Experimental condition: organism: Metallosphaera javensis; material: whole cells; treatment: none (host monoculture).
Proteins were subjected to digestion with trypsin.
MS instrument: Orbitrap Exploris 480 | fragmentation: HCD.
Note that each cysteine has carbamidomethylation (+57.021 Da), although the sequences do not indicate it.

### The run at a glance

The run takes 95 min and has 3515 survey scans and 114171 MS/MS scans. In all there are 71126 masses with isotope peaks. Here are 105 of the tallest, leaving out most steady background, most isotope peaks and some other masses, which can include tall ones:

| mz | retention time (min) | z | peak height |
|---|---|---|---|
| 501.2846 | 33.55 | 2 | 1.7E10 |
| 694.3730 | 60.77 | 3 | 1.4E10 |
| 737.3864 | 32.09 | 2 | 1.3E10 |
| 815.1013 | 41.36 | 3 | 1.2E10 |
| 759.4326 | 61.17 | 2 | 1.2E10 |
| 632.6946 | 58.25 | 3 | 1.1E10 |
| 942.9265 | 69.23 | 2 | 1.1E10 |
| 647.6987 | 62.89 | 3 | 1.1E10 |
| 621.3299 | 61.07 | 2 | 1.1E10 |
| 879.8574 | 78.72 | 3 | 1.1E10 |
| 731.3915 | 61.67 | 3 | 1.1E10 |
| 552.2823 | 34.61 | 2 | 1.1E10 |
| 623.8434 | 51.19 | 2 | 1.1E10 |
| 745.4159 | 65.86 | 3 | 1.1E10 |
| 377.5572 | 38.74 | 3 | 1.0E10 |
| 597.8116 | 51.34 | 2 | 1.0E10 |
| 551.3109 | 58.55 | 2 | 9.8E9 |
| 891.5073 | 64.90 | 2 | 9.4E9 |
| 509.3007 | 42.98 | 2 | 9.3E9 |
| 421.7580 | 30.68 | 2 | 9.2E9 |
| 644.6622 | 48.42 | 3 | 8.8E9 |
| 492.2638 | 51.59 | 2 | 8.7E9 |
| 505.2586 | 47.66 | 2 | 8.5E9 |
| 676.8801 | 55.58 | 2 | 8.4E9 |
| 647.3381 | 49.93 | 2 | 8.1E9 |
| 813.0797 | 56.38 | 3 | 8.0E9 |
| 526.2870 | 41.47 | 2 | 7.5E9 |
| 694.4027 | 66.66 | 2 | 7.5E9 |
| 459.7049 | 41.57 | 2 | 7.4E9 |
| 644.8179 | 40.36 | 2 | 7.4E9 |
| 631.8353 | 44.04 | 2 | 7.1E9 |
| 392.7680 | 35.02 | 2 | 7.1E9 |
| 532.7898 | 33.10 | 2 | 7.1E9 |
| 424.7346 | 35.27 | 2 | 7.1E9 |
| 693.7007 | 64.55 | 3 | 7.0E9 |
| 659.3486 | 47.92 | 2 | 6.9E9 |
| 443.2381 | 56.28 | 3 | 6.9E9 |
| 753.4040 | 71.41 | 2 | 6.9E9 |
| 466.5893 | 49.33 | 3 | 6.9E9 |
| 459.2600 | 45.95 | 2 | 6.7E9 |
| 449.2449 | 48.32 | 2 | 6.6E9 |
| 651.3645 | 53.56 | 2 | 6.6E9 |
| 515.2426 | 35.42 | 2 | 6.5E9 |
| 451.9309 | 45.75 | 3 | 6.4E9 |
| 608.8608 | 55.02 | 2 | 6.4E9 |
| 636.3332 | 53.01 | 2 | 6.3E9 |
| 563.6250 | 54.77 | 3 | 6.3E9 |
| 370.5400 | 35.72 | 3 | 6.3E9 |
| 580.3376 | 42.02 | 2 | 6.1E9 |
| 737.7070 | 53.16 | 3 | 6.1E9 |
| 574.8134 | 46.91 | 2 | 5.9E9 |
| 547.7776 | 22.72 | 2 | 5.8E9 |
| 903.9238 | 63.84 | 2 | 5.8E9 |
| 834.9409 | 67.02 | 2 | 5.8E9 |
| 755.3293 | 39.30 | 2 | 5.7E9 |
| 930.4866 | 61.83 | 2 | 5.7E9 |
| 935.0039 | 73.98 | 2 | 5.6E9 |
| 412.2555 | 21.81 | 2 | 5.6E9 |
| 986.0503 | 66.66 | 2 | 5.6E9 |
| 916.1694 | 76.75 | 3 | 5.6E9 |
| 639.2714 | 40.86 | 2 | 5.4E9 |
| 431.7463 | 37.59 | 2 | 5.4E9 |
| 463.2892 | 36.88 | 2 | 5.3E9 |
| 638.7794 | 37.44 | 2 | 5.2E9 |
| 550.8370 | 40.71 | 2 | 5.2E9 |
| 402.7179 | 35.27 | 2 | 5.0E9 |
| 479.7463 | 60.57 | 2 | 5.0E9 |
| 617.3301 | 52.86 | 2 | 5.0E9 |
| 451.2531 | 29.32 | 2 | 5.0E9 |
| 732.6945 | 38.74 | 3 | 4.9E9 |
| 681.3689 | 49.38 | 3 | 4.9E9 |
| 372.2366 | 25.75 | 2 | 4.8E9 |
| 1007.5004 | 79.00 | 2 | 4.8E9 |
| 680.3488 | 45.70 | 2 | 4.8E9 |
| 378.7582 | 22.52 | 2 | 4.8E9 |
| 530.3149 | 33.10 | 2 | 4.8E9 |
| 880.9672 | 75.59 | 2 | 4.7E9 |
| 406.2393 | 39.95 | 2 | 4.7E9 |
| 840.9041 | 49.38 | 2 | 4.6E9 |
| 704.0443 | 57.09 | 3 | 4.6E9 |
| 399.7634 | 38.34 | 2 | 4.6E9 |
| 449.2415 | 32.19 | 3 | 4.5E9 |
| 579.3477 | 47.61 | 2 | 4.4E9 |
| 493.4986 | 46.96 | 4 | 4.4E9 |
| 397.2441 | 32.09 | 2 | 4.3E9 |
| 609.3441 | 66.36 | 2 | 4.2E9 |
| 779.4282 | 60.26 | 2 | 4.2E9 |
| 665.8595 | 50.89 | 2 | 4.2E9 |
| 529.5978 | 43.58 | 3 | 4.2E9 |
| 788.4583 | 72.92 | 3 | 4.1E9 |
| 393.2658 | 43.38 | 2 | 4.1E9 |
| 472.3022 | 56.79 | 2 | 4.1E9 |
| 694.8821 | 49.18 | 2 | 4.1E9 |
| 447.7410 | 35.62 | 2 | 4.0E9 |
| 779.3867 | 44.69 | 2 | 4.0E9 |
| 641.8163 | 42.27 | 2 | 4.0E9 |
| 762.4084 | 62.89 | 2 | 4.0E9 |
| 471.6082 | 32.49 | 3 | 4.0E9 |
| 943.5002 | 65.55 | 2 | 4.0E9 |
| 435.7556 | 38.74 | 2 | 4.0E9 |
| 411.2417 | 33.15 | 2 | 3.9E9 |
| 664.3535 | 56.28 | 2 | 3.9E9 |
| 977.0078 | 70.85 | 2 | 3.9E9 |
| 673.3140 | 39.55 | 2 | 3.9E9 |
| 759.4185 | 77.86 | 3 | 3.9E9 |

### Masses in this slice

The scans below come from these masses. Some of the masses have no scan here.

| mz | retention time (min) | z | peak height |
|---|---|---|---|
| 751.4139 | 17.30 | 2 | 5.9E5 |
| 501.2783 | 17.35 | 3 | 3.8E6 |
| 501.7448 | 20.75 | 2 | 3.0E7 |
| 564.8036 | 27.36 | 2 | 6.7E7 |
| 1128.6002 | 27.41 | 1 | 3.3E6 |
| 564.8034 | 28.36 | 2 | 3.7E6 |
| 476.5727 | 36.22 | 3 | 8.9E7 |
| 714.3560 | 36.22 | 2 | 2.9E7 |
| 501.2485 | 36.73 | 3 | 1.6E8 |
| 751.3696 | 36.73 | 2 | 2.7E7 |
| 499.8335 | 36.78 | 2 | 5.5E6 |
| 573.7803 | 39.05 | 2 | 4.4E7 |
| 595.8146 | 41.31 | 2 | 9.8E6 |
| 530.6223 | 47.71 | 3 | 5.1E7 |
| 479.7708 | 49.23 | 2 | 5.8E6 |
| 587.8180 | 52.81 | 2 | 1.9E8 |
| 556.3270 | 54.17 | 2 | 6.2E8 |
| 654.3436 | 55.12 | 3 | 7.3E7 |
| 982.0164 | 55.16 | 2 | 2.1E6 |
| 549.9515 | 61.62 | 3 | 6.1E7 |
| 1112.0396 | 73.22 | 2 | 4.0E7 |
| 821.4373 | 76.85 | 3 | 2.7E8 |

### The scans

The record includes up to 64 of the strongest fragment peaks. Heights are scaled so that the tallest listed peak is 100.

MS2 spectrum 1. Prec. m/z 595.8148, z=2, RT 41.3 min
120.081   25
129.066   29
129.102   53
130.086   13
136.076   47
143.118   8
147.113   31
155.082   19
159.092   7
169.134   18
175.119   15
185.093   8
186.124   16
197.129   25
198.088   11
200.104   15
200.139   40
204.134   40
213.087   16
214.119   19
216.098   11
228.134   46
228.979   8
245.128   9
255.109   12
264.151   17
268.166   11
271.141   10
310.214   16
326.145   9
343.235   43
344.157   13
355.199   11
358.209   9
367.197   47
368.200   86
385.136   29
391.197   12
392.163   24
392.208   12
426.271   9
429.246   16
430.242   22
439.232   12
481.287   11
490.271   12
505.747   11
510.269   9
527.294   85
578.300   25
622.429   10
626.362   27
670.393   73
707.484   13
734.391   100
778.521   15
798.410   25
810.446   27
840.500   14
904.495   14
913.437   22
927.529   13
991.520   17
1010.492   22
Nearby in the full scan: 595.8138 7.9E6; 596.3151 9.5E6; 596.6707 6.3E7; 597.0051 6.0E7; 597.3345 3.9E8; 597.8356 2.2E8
Likeliest peptide: AGASGLPFM(ox)PVK
ID confidence: confident
Labelled peaks: 147.113 is y1 | 343.235 is y3 | 490.271 is y4 | 734.391 is y6 | 904.495 is y8 | 129.066 is b2 | 200.104 is b3 | 344.157 is b5 | 129.102 is y1-H2O | 130.086 is y1-NH3 | 426.271 is y4-CH4SO | 670.393 is y6-CH4SO | 840.500 is y8-CH4SO | 927.529 is y9-CH4SO | 326.145 is b5-H2O | 439.232 is b6-H2O | 198.088 is internal-GAS-H2O | 216.098 is internal-GAS | 268.166 is internal-GLP | 355.199 is internal-SGLP | 392.163 is internal-PFM(ox) | 120.081 is F immonium
Looks chimeric with: GVKPVLLAPDGDVPPGTR [z=3] - 175.119 is y1 | 430.242 is y4 | 527.294 is y5 | 626.362 is y6 | 707.484 is b7 | 778.521 is b8 | 798.410 is y8 | 913.437 is y9 | 1010.492 is y10

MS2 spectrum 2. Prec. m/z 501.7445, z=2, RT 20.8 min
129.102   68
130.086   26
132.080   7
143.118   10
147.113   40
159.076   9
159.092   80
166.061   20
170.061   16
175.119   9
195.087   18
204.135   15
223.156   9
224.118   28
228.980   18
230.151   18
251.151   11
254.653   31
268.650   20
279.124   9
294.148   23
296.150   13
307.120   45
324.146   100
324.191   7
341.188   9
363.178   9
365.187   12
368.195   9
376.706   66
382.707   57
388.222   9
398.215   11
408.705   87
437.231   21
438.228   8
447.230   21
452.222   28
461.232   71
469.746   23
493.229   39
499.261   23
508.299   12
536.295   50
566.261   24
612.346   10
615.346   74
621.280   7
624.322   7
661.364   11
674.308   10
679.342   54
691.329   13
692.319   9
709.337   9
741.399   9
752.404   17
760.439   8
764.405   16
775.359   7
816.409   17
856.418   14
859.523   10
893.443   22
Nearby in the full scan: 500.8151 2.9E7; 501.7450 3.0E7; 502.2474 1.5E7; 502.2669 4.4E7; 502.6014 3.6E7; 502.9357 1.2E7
Likeliest peptide: WHLNSAM(ox)K
ID confidence: confident
Labelled peaks: 147.113 is y1 | 294.148 is y2 | 365.187 is y3 | 452.222 is y4 | 566.261 is y5 | 679.342 is y6 | 816.409 is y7 | 408.705 is y7 2+ | 324.146 is b2 | 437.231 is b3 | 709.337 is b6 | 129.102 is y1-H2O | 130.086 is y1-NH3 | 230.151 is y2-CH4SO | 388.222 is y4-CH4SO | 615.346 is y6-CH4SO | 752.404 is y7-CH4SO | 376.706 is y7-CH4SO 2+ | 621.280 is b5-NH3 | 691.329 is b6-H2O | 692.319 is b6-NH3 | 296.150 is a2 | 469.746 is prec-CH4SO 2+ | 493.229 is prec-NH3 2+ | 159.092 is W immonium
Looks chimeric with: IREHLDEITGHGK [z=3] - 204.135 is y2 | 398.215 is y4 | 499.261 is y5 | 536.295 is b4 | 612.346 is y6 | 764.405 is b6 | 856.418 is y8 | 893.443 is b7

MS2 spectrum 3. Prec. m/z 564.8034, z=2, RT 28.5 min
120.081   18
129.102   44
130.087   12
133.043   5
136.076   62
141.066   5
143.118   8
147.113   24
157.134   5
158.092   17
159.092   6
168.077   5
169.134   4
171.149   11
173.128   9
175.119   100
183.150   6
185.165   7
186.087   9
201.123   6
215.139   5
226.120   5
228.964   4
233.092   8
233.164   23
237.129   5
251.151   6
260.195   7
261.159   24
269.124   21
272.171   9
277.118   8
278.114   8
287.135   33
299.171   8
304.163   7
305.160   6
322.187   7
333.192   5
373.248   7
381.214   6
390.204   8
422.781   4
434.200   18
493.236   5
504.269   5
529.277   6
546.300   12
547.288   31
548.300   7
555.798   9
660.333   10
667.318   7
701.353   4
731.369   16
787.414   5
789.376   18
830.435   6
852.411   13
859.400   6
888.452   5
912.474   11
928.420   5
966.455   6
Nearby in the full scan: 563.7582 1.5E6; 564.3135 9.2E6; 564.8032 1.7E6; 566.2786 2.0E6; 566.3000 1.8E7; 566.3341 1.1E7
Likeliest peptide: QGIVAGDNIGGK
ID confidence: confident
Labelled peaks: 147.113 is y1 | 261.159 is y3 | 660.333 is y7 | 731.369 is y8 | 830.435 is y9 | 186.087 is b2 | 299.171 is b3 | 129.102 is y1-H2O | 130.087 is y1-NH3 | 168.077 is b2-H2O | 381.214 is b4-NH3 | 158.092 is a2 | 555.798 is prec-H2O 2+

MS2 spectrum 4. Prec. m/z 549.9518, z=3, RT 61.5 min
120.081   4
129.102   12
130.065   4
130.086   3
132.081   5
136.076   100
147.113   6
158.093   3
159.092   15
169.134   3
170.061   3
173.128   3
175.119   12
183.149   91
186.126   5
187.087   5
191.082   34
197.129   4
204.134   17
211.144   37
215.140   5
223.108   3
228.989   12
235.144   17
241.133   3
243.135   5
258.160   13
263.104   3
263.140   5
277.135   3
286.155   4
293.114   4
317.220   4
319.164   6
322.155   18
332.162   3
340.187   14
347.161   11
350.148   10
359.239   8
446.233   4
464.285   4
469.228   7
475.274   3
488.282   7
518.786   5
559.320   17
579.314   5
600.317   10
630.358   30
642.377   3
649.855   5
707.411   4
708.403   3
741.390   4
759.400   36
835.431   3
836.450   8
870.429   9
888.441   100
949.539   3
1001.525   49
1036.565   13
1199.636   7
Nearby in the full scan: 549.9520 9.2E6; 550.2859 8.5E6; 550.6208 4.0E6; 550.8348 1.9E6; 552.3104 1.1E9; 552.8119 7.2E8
Likeliest peptide: no peptide assigned

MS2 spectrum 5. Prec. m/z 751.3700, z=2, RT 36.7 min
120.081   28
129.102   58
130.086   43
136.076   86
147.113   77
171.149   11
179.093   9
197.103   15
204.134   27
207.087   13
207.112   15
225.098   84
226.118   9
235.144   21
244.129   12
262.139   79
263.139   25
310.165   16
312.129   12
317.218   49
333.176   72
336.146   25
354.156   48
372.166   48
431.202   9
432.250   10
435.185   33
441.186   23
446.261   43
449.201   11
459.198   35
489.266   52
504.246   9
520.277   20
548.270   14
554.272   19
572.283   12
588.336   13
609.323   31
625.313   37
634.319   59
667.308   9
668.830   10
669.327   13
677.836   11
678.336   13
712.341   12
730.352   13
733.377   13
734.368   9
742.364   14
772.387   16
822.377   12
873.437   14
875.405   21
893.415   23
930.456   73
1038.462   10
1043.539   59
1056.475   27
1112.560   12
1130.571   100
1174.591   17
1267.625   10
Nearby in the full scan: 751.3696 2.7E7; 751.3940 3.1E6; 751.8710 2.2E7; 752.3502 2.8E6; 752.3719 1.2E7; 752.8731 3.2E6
Likeliest peptide: FSHSLGTYYLADK
ID confidence: confident
Labelled peaks: 147.113 is y1 | 262.139 is y2 | 333.176 is y3 | 446.261 is y4 | 609.323 is y5 | 772.387 is y6 | 873.437 is y7 | 930.456 is y8 | 1043.539 is y9 | 1130.571 is y10 | 1267.625 is y11 | 634.319 is y11 2+ | 677.836 is y12 2+ | 372.166 is b3 | 459.198 is b4 | 572.283 is b5 | 730.352 is b7 | 893.415 is b8 | 1056.475 is b9 | 129.102 is y1-H2O | 130.086 is y1-NH3 | 244.129 is y2-H2O | 1112.560 is y10-H2O | 625.313 is y11-H2O 2+ | 668.830 is y12-H2O 2+ | 669.327 is y12-NH3 2+ | 354.156 is b3-H2O | 441.186 is b4-H2O | 554.272 is b5-H2O | 712.341 is b7-H2O | 875.405 is b8-H2O | 1038.462 is b9-H2O | 207.112 is a2 | 431.202 is a4 | 742.364 is prec-H2O 2+ | 197.103 is internal-SH-CO | 207.087 is internal-SH-H2O | 225.098 is internal-SH | 312.129 is internal-SHS | 120.081 is F immonium | 136.076 is Y immonium | 678.336 is y12 2+ isotope

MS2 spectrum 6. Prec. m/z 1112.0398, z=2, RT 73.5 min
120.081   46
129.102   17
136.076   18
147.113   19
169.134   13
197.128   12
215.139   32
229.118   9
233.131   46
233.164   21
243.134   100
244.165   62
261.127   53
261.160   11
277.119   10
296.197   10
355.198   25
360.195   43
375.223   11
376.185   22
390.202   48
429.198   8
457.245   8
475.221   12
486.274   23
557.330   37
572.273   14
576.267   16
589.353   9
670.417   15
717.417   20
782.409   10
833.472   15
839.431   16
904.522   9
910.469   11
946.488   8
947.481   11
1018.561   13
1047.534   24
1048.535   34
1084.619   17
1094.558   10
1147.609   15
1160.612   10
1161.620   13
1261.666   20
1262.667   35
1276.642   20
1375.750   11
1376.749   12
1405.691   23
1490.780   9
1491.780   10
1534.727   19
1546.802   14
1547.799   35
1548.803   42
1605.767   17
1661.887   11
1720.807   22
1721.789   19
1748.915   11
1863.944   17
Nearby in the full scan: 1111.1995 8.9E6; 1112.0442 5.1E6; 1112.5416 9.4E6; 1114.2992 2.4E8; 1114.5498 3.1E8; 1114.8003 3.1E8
Likeliest peptide: IEFLDAEEEENAYIALEPK
ID confidence: confident
Labelled peaks: 147.113 is y1 | 244.165 is y2 | 557.330 is y5 | 670.417 is y6 | 833.472 is y7 | 904.522 is y8 | 1018.561 is y9 | 1147.609 is y10 | 1276.642 is y11 | 1405.691 is y12 | 1534.727 is y13 | 1605.767 is y14 | 1720.807 is y15 | 243.134 is b2 | 390.202 is b3 | 129.102 is y1-H2O | 355.198 is y3-H2O | 215.139 is a2 | 229.118 is internal-LD | 233.164 is internal-FL-CO | 261.160 is internal-FL | 277.119 is internal-EF | 376.185 is internal-FLD | 429.198 is internal-LDAE | 120.081 is F immonium | 136.076 is Y immonium
Looks chimeric with: M(ox)LVDSLGDITITNDGATILDK [z=2] - 261.127 is b2 | 360.195 is b3 | 375.223 is y3 | 475.221 is b4 | 589.353 is y5 | 717.417 is y7 | 946.488 is y9 | 1047.534 is y10 | 1160.612 is y11 | 1261.666 is y12 | 1546.802 is y15

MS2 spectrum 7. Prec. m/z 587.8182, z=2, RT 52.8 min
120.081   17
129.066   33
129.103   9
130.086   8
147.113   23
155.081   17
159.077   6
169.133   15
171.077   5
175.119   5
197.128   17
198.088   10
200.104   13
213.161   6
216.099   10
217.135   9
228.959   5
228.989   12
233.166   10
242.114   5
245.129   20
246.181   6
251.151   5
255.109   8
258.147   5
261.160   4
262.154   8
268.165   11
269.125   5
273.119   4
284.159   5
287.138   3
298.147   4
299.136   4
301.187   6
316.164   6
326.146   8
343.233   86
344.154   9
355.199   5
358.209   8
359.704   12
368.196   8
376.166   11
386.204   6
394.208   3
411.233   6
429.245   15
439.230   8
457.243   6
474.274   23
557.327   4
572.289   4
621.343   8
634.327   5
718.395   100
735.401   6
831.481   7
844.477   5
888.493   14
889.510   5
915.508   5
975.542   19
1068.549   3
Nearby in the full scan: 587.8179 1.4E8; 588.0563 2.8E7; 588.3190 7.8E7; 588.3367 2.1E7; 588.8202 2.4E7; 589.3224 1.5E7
Relative to scan 1, the neutral mass is about 15.99 Da lighter. The peaks in common include scan 1's b2, b3, b5, y1 and y3. Moved by the same mass: scan 1's y4 to 474.274, y6 to 718.395, y8 to 888.493.
Likeliest peptide: AGASGLPFMPVK
ID confidence: confident
Labelled peaks: 147.113 is y1 | 246.181 is y2 | 343.233 is y3 | 474.274 is y4 | 621.343 is y5 | 718.395 is y6 | 359.704 is y6 2+ | 831.481 is y7 | 888.493 is y8 | 975.542 is y9 | 129.066 is b2 | 200.104 is b3 | 287.138 is b4 | 344.154 is b5 | 457.243 is b6 | 129.103 is y1-H2O | 130.086 is y1-NH3 | 269.125 is b4-H2O | 326.146 is b5-H2O | 439.230 is b6-H2O | 316.164 is a5 | 429.245 is a6 | 159.077 is internal-AS | 169.133 is internal-PV-CO | 197.128 is internal-PV | 198.088 is internal-GAS-H2O | 216.099 is internal-GAS | 217.135 is internal-PF-CO | 245.129 is internal-PF | 258.147 is internal-SGL | 268.165 is internal-GLP | 273.119 is internal-GASG | 355.199 is internal-SGLP | 376.166 is internal-PFM | 572.289 is internal-PFMPV | 120.081 is F immonium

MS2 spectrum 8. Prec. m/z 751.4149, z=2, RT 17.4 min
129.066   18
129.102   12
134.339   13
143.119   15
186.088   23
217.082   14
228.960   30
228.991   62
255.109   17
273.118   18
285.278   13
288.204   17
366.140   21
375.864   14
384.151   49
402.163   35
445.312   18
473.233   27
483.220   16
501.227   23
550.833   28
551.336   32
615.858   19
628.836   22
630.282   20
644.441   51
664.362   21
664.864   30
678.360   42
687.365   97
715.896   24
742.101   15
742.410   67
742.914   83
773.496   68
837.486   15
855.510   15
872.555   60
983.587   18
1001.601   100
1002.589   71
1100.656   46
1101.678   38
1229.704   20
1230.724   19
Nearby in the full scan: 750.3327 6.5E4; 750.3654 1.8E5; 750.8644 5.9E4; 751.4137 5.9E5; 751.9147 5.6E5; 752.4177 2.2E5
Likeliest peptide: AGGSEVEVEGK(me)K(me)GVK
ID confidence: fairly confident
Labelled peaks: 445.312 is y4 | 644.441 is y6 | 773.496 is y7 | 872.555 is y8 | 1001.601 is y9 | 1100.656 is y10 | 550.833 is y10 2+ | 1229.704 is y11 | 715.896 is y14 2+ | 129.066 is b2 | 186.088 is b3 | 273.118 is b4 | 402.163 is b5 | 501.227 is b6 | 630.282 is b7 | 628.836 is b13 2+ | 678.360 is b14 2+ | 129.102 is y1-H2O | 983.587 is y9-H2O | 255.109 is b4-H2O | 384.151 is b5-H2O | 483.220 is b6-H2O | 473.233 is a6 | 742.410 is prec-H2O 2+ | 742.914 is prec-NH3 2+ | 217.082 is internal-SE | 551.336 is y10 2+ isotope

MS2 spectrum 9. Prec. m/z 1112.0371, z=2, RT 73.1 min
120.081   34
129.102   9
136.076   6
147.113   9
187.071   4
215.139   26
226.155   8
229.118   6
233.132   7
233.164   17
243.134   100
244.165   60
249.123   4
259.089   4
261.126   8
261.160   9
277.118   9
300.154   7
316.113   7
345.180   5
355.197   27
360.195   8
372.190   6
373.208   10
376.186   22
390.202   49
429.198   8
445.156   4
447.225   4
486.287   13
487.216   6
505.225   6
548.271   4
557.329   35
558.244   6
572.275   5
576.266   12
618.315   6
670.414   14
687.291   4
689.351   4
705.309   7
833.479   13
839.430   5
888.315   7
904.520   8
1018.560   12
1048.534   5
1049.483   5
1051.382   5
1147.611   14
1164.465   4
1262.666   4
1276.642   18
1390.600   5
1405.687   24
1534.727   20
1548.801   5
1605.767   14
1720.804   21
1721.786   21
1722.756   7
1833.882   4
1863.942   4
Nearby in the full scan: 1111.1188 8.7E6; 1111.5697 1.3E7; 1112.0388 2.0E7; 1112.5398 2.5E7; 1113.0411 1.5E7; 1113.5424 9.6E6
The same precursor as scan 6 and at about the same time. The peaks in common include scan 6's y7, y8, y9, y11, y12, y13, y14 and y15.
Likeliest peptide: IEFLDAEEEENAYIALEPK
ID confidence: confident
Labelled peaks: 147.113 is y1 | 244.165 is y2 | 373.208 is y3 | 557.329 is y5 | 670.414 is y6 | 833.479 is y7 | 904.520 is y8 | 1018.560 is y9 | 1276.642 is y11 | 1405.687 is y12 | 1534.727 is y13 | 1605.767 is y14 | 1720.804 is y15 | 1833.882 is y16 | 243.134 is b2 | 390.202 is b3 | 618.315 is b5 | 689.351 is b6 | 1390.600 is b12 | 129.102 is y1-H2O | 226.155 is y2-H2O | 355.197 is y3-H2O | 372.190 is b3-H2O | 215.139 is a2 | 187.071 is internal-DA | 229.118 is internal-LD | 233.164 is internal-FL-CO | 249.123 is internal-EF-CO | 261.160 is internal-FL | 277.118 is internal-EF | 300.154 is internal-LDA | 316.113 is internal-DAE | 376.186 is internal-FLD | 429.198 is internal-LDAE | 445.156 is internal-DAEE | 447.225 is internal-FLDA | 120.081 is F immonium | 136.076 is Y immonium

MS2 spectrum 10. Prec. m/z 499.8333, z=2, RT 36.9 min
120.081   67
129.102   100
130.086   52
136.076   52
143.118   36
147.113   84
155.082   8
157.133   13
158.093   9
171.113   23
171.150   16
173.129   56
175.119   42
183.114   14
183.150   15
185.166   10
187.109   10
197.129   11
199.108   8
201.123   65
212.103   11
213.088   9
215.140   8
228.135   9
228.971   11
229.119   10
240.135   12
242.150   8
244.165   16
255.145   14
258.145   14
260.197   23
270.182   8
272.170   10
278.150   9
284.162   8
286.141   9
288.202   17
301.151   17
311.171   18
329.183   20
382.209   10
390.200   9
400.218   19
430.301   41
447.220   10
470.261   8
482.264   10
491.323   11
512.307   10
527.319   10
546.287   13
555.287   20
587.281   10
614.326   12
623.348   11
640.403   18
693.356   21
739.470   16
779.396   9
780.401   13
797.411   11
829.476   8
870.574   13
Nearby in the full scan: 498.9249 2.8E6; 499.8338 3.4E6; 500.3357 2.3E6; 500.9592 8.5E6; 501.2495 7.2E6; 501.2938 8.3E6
Likeliest peptide: KGDILIVIK
ID confidence: confident
Labelled peaks: 147.113 is y1 | 260.197 is y2 | 870.574 is y8 | 301.151 is b3 | 527.319 is b5 | 640.403 is b6 | 739.470 is b7 | 129.102 is y1-H2O | 130.086 is y1-NH3 | 199.108 is b4-NH3 2+ | 491.323 is prec-NH3 2+

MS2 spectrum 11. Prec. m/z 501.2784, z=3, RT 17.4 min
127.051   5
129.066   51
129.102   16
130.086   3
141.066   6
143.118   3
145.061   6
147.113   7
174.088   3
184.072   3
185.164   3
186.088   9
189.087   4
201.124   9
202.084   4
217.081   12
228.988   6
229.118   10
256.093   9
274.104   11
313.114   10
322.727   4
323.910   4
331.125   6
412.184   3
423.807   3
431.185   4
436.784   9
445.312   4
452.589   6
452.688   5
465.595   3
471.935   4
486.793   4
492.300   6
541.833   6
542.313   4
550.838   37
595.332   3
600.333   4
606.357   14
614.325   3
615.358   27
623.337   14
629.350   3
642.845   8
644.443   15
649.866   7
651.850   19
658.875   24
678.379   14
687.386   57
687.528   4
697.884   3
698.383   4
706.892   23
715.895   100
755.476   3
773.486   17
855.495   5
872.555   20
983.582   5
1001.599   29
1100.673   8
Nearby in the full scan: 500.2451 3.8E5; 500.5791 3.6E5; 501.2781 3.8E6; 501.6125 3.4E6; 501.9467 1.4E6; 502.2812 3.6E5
Same neutral mass as scan 8, in a different charge state and at about the same time. Shared peaks include scan 8's y4, y6, y7, y8, y9, y10, y10 2+ and y14 2+.
Likeliest peptide: AGGSEVEVEGK(me)K(me)GVK
ID confidence: fairly confident
Labelled peaks: 147.113 is y1 | 445.312 is y4 | 644.443 is y6 | 322.727 is y6 2+ | 773.486 is y7 | 872.555 is y8 | 436.784 is y8 2+ | 1001.599 is y9 | 1100.673 is y10 | 550.838 is y10 2+ | 615.358 is y11 2+ | 658.875 is y12 2+ | 687.386 is y13 2+ | 715.895 is y14 2+ | 129.066 is b2 | 186.088 is b3 | 129.102 is y1-H2O | 130.086 is y1-NH3 | 755.476 is y7-H2O | 983.582 is y9-H2O | 492.300 is y9-H2O 2+ | 541.833 is y10-H2O 2+ | 606.357 is y11-H2O 2+ | 649.866 is y12-H2O 2+ | 678.379 is y13-H2O 2+ | 706.892 is y14-H2O 2+ | 127.051 is internal-GS-H2O | 145.061 is internal-GS | 184.072 is internal-GGS-H2O | 189.087 is internal-SE-CO | 201.124 is internal-EV-CO | 202.084 is internal-GGS | 217.081 is internal-SE | 229.118 is internal-EV | 256.093 is internal-GSE-H2O | 274.104 is internal-GSE | 331.125 is internal-GGSE

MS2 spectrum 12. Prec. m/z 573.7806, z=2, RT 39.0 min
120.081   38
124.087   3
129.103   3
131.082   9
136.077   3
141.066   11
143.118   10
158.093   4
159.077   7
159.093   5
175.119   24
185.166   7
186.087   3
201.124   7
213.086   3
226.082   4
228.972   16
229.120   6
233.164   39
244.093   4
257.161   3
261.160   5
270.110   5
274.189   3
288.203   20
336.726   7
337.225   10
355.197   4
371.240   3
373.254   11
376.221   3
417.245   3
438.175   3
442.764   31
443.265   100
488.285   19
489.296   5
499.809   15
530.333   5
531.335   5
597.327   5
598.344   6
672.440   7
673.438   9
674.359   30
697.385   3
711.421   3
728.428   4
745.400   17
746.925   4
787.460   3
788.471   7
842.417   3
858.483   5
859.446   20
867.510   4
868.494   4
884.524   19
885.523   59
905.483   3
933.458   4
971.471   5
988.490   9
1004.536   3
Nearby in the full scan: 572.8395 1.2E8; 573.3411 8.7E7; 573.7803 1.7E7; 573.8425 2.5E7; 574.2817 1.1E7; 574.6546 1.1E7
Likeliest peptide: GTENAWDVVR
ID confidence: confident
Labelled peaks: 175.119 is y1 | 274.189 is y2 | 373.254 is y3 | 488.285 is y4 | 674.359 is y5 | 745.400 is y6 | 859.446 is y7 | 988.490 is y8 | 159.077 is b2 | 158.093 is y1-NH3 | 257.161 is y2-NH3 | 842.417 is y7-NH3 | 971.471 is y8-NH3 | 141.066 is b2-H2O | 270.110 is b3-H2O | 131.082 is a2 | 159.093 is W immonium

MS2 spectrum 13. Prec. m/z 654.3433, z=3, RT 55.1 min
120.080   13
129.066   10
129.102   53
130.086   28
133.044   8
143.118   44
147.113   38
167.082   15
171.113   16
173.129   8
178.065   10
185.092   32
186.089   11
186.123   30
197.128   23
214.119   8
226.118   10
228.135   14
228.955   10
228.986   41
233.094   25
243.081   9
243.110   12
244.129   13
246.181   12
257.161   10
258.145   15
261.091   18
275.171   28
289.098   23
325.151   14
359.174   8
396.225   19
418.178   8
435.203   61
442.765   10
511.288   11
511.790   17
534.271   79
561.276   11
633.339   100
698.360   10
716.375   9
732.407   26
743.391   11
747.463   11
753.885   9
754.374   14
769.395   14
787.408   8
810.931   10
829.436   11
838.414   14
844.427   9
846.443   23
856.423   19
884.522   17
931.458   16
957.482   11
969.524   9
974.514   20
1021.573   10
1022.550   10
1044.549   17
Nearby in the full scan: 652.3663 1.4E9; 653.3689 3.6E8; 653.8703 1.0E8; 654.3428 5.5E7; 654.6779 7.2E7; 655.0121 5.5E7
Likeliest peptide: EMVDKLASIGANVVVCQK
ID confidence: confident
Labelled peaks: 147.113 is y1 | 275.171 is y2 | 435.203 is y3 | 534.271 is y4 | 633.339 is y5 | 732.407 is y6 | 846.443 is y7 | 974.514 is y9 | 261.091 is b2 | 716.375 is b6 | 787.408 is b7 | 1044.549 is b10 | 129.102 is y1-H2O | 130.086 is y1-NH3 | 257.161 is y2-H2O | 258.145 is y2-NH3 | 418.178 is y3-NH3 | 829.436 is y7-NH3 | 957.482 is y9-NH3 | 243.081 is b2-H2O | 698.360 is b6-H2O | 769.395 is b7-H2O | 856.423 is b8-H2O | 233.094 is a2 | 129.066 is internal-GA | 143.118 is internal-IG-CO | 171.113 is internal-IG | 186.089 is internal-AN | 186.123 is internal-NV-CO | 214.119 is internal-NV | 243.110 is internal-GAN | 244.129 is internal-DK | 289.098 is internal-CQ | 359.174 is internal-VVC | 133.044 is C(cam) immonium

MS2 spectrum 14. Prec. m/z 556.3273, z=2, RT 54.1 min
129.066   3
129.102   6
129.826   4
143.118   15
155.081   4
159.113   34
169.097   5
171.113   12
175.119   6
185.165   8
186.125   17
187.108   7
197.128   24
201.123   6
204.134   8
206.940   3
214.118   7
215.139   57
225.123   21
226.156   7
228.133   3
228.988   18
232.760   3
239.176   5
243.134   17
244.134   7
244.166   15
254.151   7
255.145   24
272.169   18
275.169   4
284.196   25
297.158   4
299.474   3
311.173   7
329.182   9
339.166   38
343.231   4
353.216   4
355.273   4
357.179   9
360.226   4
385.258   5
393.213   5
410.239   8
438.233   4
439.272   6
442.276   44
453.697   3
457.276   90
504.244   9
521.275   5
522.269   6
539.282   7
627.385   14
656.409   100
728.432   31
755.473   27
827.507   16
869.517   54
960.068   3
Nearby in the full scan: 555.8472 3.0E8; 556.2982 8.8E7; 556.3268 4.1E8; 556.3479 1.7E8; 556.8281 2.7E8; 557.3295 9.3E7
Likeliest peptide: ELNVTLGLPR
ID confidence: confident
Labelled peaks: 175.119 is y1 | 272.169 is y2 | 385.258 is y3 | 442.276 is y4 | 656.409 is y6 | 755.473 is y7 | 869.517 is y8 | 243.134 is b2 | 357.179 is b3 | 255.145 is y2-NH3 | 225.123 is b2-H2O | 339.166 is b3-H2O | 438.233 is b4-H2O | 539.282 is b5-H2O | 215.139 is a2 | 329.182 is a3 | 143.118 is internal-LG-CO | 171.113 is internal-LG | 186.125 is internal-NV-CO | 201.123 is internal-VT | 214.118 is internal-NV | 228.133 is internal-LN | 284.196 is internal-LGL

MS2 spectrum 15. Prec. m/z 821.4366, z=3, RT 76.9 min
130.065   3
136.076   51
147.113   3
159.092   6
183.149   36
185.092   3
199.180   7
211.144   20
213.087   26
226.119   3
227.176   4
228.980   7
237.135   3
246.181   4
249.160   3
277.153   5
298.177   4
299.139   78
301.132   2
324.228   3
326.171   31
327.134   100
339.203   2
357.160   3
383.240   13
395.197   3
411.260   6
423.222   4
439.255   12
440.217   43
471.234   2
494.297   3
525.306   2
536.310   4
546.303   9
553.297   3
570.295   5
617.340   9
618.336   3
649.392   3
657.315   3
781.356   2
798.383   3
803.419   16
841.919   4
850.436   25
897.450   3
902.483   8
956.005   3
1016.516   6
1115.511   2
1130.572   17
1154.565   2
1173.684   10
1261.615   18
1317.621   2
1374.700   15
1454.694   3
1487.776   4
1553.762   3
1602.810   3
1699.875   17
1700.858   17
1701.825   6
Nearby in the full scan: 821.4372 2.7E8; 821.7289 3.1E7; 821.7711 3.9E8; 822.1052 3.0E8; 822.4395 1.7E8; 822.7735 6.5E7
Likeliest peptide: no reliable match

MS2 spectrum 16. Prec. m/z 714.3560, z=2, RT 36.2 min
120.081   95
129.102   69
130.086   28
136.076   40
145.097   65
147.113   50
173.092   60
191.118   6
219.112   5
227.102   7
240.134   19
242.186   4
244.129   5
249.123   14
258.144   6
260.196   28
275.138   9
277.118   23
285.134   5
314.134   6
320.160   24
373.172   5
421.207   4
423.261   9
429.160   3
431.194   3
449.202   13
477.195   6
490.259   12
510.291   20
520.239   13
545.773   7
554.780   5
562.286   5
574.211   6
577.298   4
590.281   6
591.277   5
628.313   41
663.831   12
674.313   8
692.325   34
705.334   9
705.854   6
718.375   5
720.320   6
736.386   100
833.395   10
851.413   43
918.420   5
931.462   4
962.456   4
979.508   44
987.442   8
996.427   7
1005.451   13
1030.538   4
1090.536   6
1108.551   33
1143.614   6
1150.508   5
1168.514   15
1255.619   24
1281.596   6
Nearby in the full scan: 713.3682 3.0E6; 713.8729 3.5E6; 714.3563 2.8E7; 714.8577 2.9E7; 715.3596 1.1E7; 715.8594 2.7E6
Likeliest peptide: TAFEKDPESYLK
ID confidence: confident
Labelled peaks: 147.113 is y1 | 260.196 is y2 | 423.261 is y3 | 510.291 is y4 | 736.386 is y6 | 851.413 is y7 | 979.508 is y8 | 490.259 is y8 2+ | 1108.551 is y9 | 554.780 is y9 2+ | 1255.619 is y10 | 628.313 is y10 2+ | 663.831 is y11 2+ | 173.092 is b2 | 320.160 is b3 | 449.202 is b4 | 577.298 is b5 | 692.325 is b6 | 918.420 is b8 | 1005.451 is b9 | 1168.514 is b10 | 1281.596 is b11 | 129.102 is y1-H2O | 130.086 is y1-NH3 | 242.186 is y2-H2O | 718.375 is y6-H2O | 1090.536 is y9-H2O | 545.773 is y9-H2O 2+ | 431.194 is b4-H2O | 674.313 is b6-H2O | 987.442 is b9-H2O | 1150.508 is b10-H2O | 145.097 is a2 | 421.207 is a4 | 191.118 is internal-AF-CO | 219.112 is internal-AF | 227.102 is internal-PE | 240.134 is internal-EK-H2O | 244.129 is internal-KD | 249.123 is internal-FE-CO | 258.144 is internal-EK | 277.118 is internal-FE | 314.134 is internal-PES | 373.172 is internal-EKD | 429.160 is internal-DPES | 477.195 is internal-PESY | 520.239 is internal-FEKD | 590.281 is internal-PESYL | 120.081 is F immonium | 136.076 is Y immonium

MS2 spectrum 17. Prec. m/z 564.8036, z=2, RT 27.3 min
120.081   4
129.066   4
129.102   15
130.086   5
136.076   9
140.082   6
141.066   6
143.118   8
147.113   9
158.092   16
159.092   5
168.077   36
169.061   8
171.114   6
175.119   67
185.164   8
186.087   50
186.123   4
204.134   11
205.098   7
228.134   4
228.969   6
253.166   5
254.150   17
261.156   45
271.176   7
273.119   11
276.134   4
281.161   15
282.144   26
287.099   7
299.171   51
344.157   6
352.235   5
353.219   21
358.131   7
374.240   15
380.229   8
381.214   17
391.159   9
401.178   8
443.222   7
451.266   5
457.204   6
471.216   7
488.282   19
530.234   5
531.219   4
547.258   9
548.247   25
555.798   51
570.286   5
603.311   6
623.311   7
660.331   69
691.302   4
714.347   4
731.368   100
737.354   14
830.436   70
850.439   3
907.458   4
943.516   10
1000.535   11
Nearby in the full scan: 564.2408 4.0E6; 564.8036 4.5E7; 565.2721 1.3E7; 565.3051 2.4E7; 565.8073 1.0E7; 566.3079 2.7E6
The same precursor as scan 3. Recurring here: that scan's b2, b3, y1, y3, y7, y8 and y9.
Likeliest peptide: QGIVAGDNIGGK
ID confidence: confident
Labelled peaks: 147.113 is y1 | 204.134 is y2 | 261.156 is y3 | 374.240 is y4 | 488.282 is y5 | 603.311 is y6 | 660.331 is y7 | 731.368 is y8 | 830.436 is y9 | 943.516 is y10 | 1000.535 is y11 | 186.087 is b2 | 299.171 is b3 | 129.102 is y1-H2O | 130.086 is y1-NH3 | 186.123 is y2-H2O | 714.347 is y8-NH3 | 168.077 is b2-H2O | 169.061 is b2-NH3 | 281.161 is b3-H2O | 282.144 is b3-NH3 | 380.229 is b4-H2O | 381.214 is b4-NH3 | 451.266 is b5-H2O | 623.311 is b7-H2O | 737.354 is b8-H2O | 850.439 is b9-H2O | 907.458 is b10-H2O | 158.092 is a2 | 271.176 is a3 | 555.798 is prec-H2O 2+ | 129.066 is internal-AG | 143.118 is internal-GI-CO | 171.114 is internal-GI | 228.134 is internal-NI | 287.099 is internal-GDN

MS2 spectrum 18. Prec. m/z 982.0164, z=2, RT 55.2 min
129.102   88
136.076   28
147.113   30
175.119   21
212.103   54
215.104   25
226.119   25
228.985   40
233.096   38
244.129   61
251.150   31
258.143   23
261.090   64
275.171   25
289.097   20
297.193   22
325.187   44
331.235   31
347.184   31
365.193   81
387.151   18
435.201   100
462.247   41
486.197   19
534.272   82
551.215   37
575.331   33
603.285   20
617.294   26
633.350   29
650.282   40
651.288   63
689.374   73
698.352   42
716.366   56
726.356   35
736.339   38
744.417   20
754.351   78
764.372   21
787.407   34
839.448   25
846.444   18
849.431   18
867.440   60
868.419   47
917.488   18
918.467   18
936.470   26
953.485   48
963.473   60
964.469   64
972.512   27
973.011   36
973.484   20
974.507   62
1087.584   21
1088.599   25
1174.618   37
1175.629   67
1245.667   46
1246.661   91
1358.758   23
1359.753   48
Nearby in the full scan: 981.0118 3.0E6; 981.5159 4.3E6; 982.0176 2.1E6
Likeliest peptide: EMVDKLASIGANVVVCQK via the M+2 peak
ID confidence: confident
Labelled peaks: 147.113 is y1 | 275.171 is y2 | 435.201 is y3 | 534.272 is y4 | 633.350 is y5 | 846.444 is y7 | 917.488 is y8 | 974.507 is y9 | 1087.584 is y10 | 1174.618 is y11 | 1245.667 is y12 | 1358.758 is y13 | 261.090 is b2 | 603.285 is b5 | 716.366 is b6 | 787.407 is b7 | 129.102 is y1-H2O | 258.143 is y2-NH3 | 698.352 is b6-H2O | 233.096 is a2 | 972.512 is prec-NH3 2+ | 973.011 is prec-NH3 2+ isotope | 1175.629 is y11 isotope | 1246.661 is y12 isotope | 1359.753 is y13 isotope

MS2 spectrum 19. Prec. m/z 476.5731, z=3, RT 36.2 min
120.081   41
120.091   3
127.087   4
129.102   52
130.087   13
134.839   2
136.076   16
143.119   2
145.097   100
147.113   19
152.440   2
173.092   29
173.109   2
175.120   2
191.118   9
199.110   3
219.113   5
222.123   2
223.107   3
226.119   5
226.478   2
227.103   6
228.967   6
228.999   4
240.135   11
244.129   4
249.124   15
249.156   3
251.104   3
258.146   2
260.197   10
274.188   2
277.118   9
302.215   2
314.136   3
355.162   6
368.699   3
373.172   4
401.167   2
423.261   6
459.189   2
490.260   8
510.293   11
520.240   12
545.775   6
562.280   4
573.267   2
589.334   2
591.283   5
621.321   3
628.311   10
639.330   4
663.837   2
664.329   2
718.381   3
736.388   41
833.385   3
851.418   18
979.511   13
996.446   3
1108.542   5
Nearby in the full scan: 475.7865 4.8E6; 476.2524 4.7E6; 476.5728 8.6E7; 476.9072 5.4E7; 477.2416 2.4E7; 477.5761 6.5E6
Same neutral mass as scan 16, at another charge and at about the same time. The peaks in common include scan 16's y4, y6, y7, y8, y8 2+, y9, y10 2+ and y11 2+.
Likeliest peptide: TAFEKDPESYLK
ID confidence: confident
Labelled peaks: 147.113 is y1 | 260.197 is y2 | 423.261 is y3 | 510.293 is y4 | 639.330 is y5 | 736.388 is y6 | 368.699 is y6 2+ | 851.418 is y7 | 979.511 is y8 | 490.260 is y8 2+ | 1108.542 is y9 | 628.311 is y10 2+ | 663.837 is y11 2+ | 173.092 is b2 | 129.102 is y1-H2O | 130.087 is y1-NH3 | 621.321 is y5-H2O | 718.381 is y6-H2O | 545.775 is y9-H2O 2+ | 145.097 is a2 | 191.118 is internal-AF-CO | 199.110 is internal-PE-CO | 219.113 is internal-AF | 223.107 is internal-SY-CO | 227.103 is internal-PE | 240.135 is internal-EK-H2O | 244.129 is internal-KD | 249.124 is internal-FE-CO | 251.104 is internal-SY | 258.146 is internal-EK | 277.118 is internal-FE | 314.136 is internal-PES | 355.162 is internal-EKD-H2O | 373.172 is internal-EKD | 520.240 is internal-FEKD | 120.081 is F immonium | 136.076 is Y immonium

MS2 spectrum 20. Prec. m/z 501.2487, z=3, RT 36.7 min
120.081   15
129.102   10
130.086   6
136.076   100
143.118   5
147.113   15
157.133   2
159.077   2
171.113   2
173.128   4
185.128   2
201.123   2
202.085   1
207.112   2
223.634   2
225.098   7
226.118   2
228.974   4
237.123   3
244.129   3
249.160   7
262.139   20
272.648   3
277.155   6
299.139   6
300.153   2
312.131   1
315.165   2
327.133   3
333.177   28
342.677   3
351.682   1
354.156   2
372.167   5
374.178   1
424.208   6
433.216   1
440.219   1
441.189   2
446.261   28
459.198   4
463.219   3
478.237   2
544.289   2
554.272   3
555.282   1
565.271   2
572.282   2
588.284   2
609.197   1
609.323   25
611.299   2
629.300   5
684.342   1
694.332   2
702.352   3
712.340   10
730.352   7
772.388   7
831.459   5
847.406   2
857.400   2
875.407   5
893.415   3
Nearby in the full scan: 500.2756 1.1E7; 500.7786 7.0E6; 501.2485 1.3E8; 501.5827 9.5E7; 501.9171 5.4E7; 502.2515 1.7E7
The same neutral mass as scan 5, at another charge and at about the same time. The peaks in common include scan 5's b7, b8, y1, y2, y3, y4, y5 and y6.
Likeliest peptide: FSHSLGTYYLADK
ID confidence: confident
Labelled peaks: 147.113 is y1 | 262.139 is y2 | 333.177 is y3 | 446.261 is y4 | 223.634 is y4 2+ | 609.323 is y5 | 772.388 is y6 | 372.167 is b3 | 459.198 is b4 | 572.282 is b5 | 629.300 is b6 | 730.352 is b7 | 893.415 is b8 | 129.102 is y1-H2O | 130.086 is y1-NH3 | 244.129 is y2-H2O | 315.165 is y3-H2O | 354.156 is b3-H2O | 441.189 is b4-H2O | 554.272 is b5-H2O | 611.299 is b6-H2O | 712.340 is b7-H2O | 875.407 is b8-H2O | 207.112 is a2 | 544.289 is a5 | 143.118 is internal-LG-CO | 157.133 is internal-LA-CO | 159.077 is internal-GT | 171.113 is internal-LG | 173.128 is internal-SL-CO | 185.128 is internal-LA | 201.123 is internal-SL | 225.098 is internal-SH | 249.160 is internal-YL-CO | 277.155 is internal-YL | 299.139 is internal-YY-CO | 300.153 is internal-LAD | 312.131 is internal-SHS | 327.133 is internal-YY | 440.219 is internal-YYL | 463.219 is internal-YLAD | 120.081 is F immonium | 136.076 is Y immonium

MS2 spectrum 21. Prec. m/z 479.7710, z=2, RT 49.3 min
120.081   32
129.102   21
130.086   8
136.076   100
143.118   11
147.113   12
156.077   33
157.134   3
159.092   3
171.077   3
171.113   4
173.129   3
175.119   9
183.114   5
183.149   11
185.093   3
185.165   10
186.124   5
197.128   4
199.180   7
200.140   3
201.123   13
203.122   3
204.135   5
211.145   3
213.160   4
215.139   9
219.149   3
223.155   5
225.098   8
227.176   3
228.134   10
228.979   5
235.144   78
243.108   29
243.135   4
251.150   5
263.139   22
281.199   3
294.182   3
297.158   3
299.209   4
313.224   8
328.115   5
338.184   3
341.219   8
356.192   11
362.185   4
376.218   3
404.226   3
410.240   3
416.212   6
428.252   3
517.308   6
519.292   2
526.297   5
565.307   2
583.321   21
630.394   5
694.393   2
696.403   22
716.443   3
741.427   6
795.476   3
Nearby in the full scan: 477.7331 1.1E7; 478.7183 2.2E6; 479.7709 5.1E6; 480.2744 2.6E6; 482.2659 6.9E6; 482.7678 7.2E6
Likeliest peptide: YVIGGILSH
ID confidence: confident
Labelled peaks: 156.077 is y1 | 243.108 is y2 | 356.192 is y3 | 235.144 is y4 2+ | 526.297 is y5 | 583.321 is y6 | 696.403 is y7 | 795.476 is y8 | 263.139 is b2 | 376.218 is b3 | 716.443 is b7 | 225.098 is y2-H2O | 338.184 is y3-H2O | 565.307 is y6-H2O | 143.118 is internal-IG-CO | 171.113 is internal-IG | 173.129 is internal-LS-CO | 183.114 is internal-LS-H2O | 185.165 is internal-VI-CO | 199.180 is internal-IL-CO | 201.123 is internal-LS | 213.160 is internal-VI | 227.176 is internal-IL | 228.134 is internal-IGG | 341.219 is internal-IGGI | 136.076 is Y immonium

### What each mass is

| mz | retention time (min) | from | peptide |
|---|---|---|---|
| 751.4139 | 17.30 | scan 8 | AGGSEVEVEGK(me)K(me)GVK |
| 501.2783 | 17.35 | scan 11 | AGGSEVEVEGK(me)K(me)GVK |
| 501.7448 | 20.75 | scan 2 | WHLNSAM(ox)K |
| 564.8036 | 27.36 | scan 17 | QGIVAGDNIGGK |
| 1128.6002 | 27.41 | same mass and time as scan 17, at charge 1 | QGIVAGDNIGGK |
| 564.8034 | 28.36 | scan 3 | QGIVAGDNIGGK |
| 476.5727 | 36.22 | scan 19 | TAFEKDPESYLK |
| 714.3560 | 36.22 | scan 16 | TAFEKDPESYLK |
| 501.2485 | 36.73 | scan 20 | FSHSLGTYYLADK |
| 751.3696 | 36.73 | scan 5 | FSHSLGTYYLADK |
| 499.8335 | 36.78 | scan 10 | KGDILIVIK |
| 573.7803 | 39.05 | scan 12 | GTENAWDVVR |
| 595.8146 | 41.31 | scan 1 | AGASGLPFM(ox)PVK |
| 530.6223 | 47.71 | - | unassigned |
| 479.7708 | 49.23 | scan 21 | YVIGGILSH |
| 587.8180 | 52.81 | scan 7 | AGASGLPFMPVK |
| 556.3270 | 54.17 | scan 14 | ELNVTLGLPR |
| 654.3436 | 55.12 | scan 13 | EMVDKLASIGANVVVCQK |
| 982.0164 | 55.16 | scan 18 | EMVDKLASIGANVVVCQK via the M+2 peak |
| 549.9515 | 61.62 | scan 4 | unassigned |
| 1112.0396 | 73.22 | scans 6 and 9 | IEFLDAEEEENAYIALEPK |
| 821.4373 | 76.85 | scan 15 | unassigned |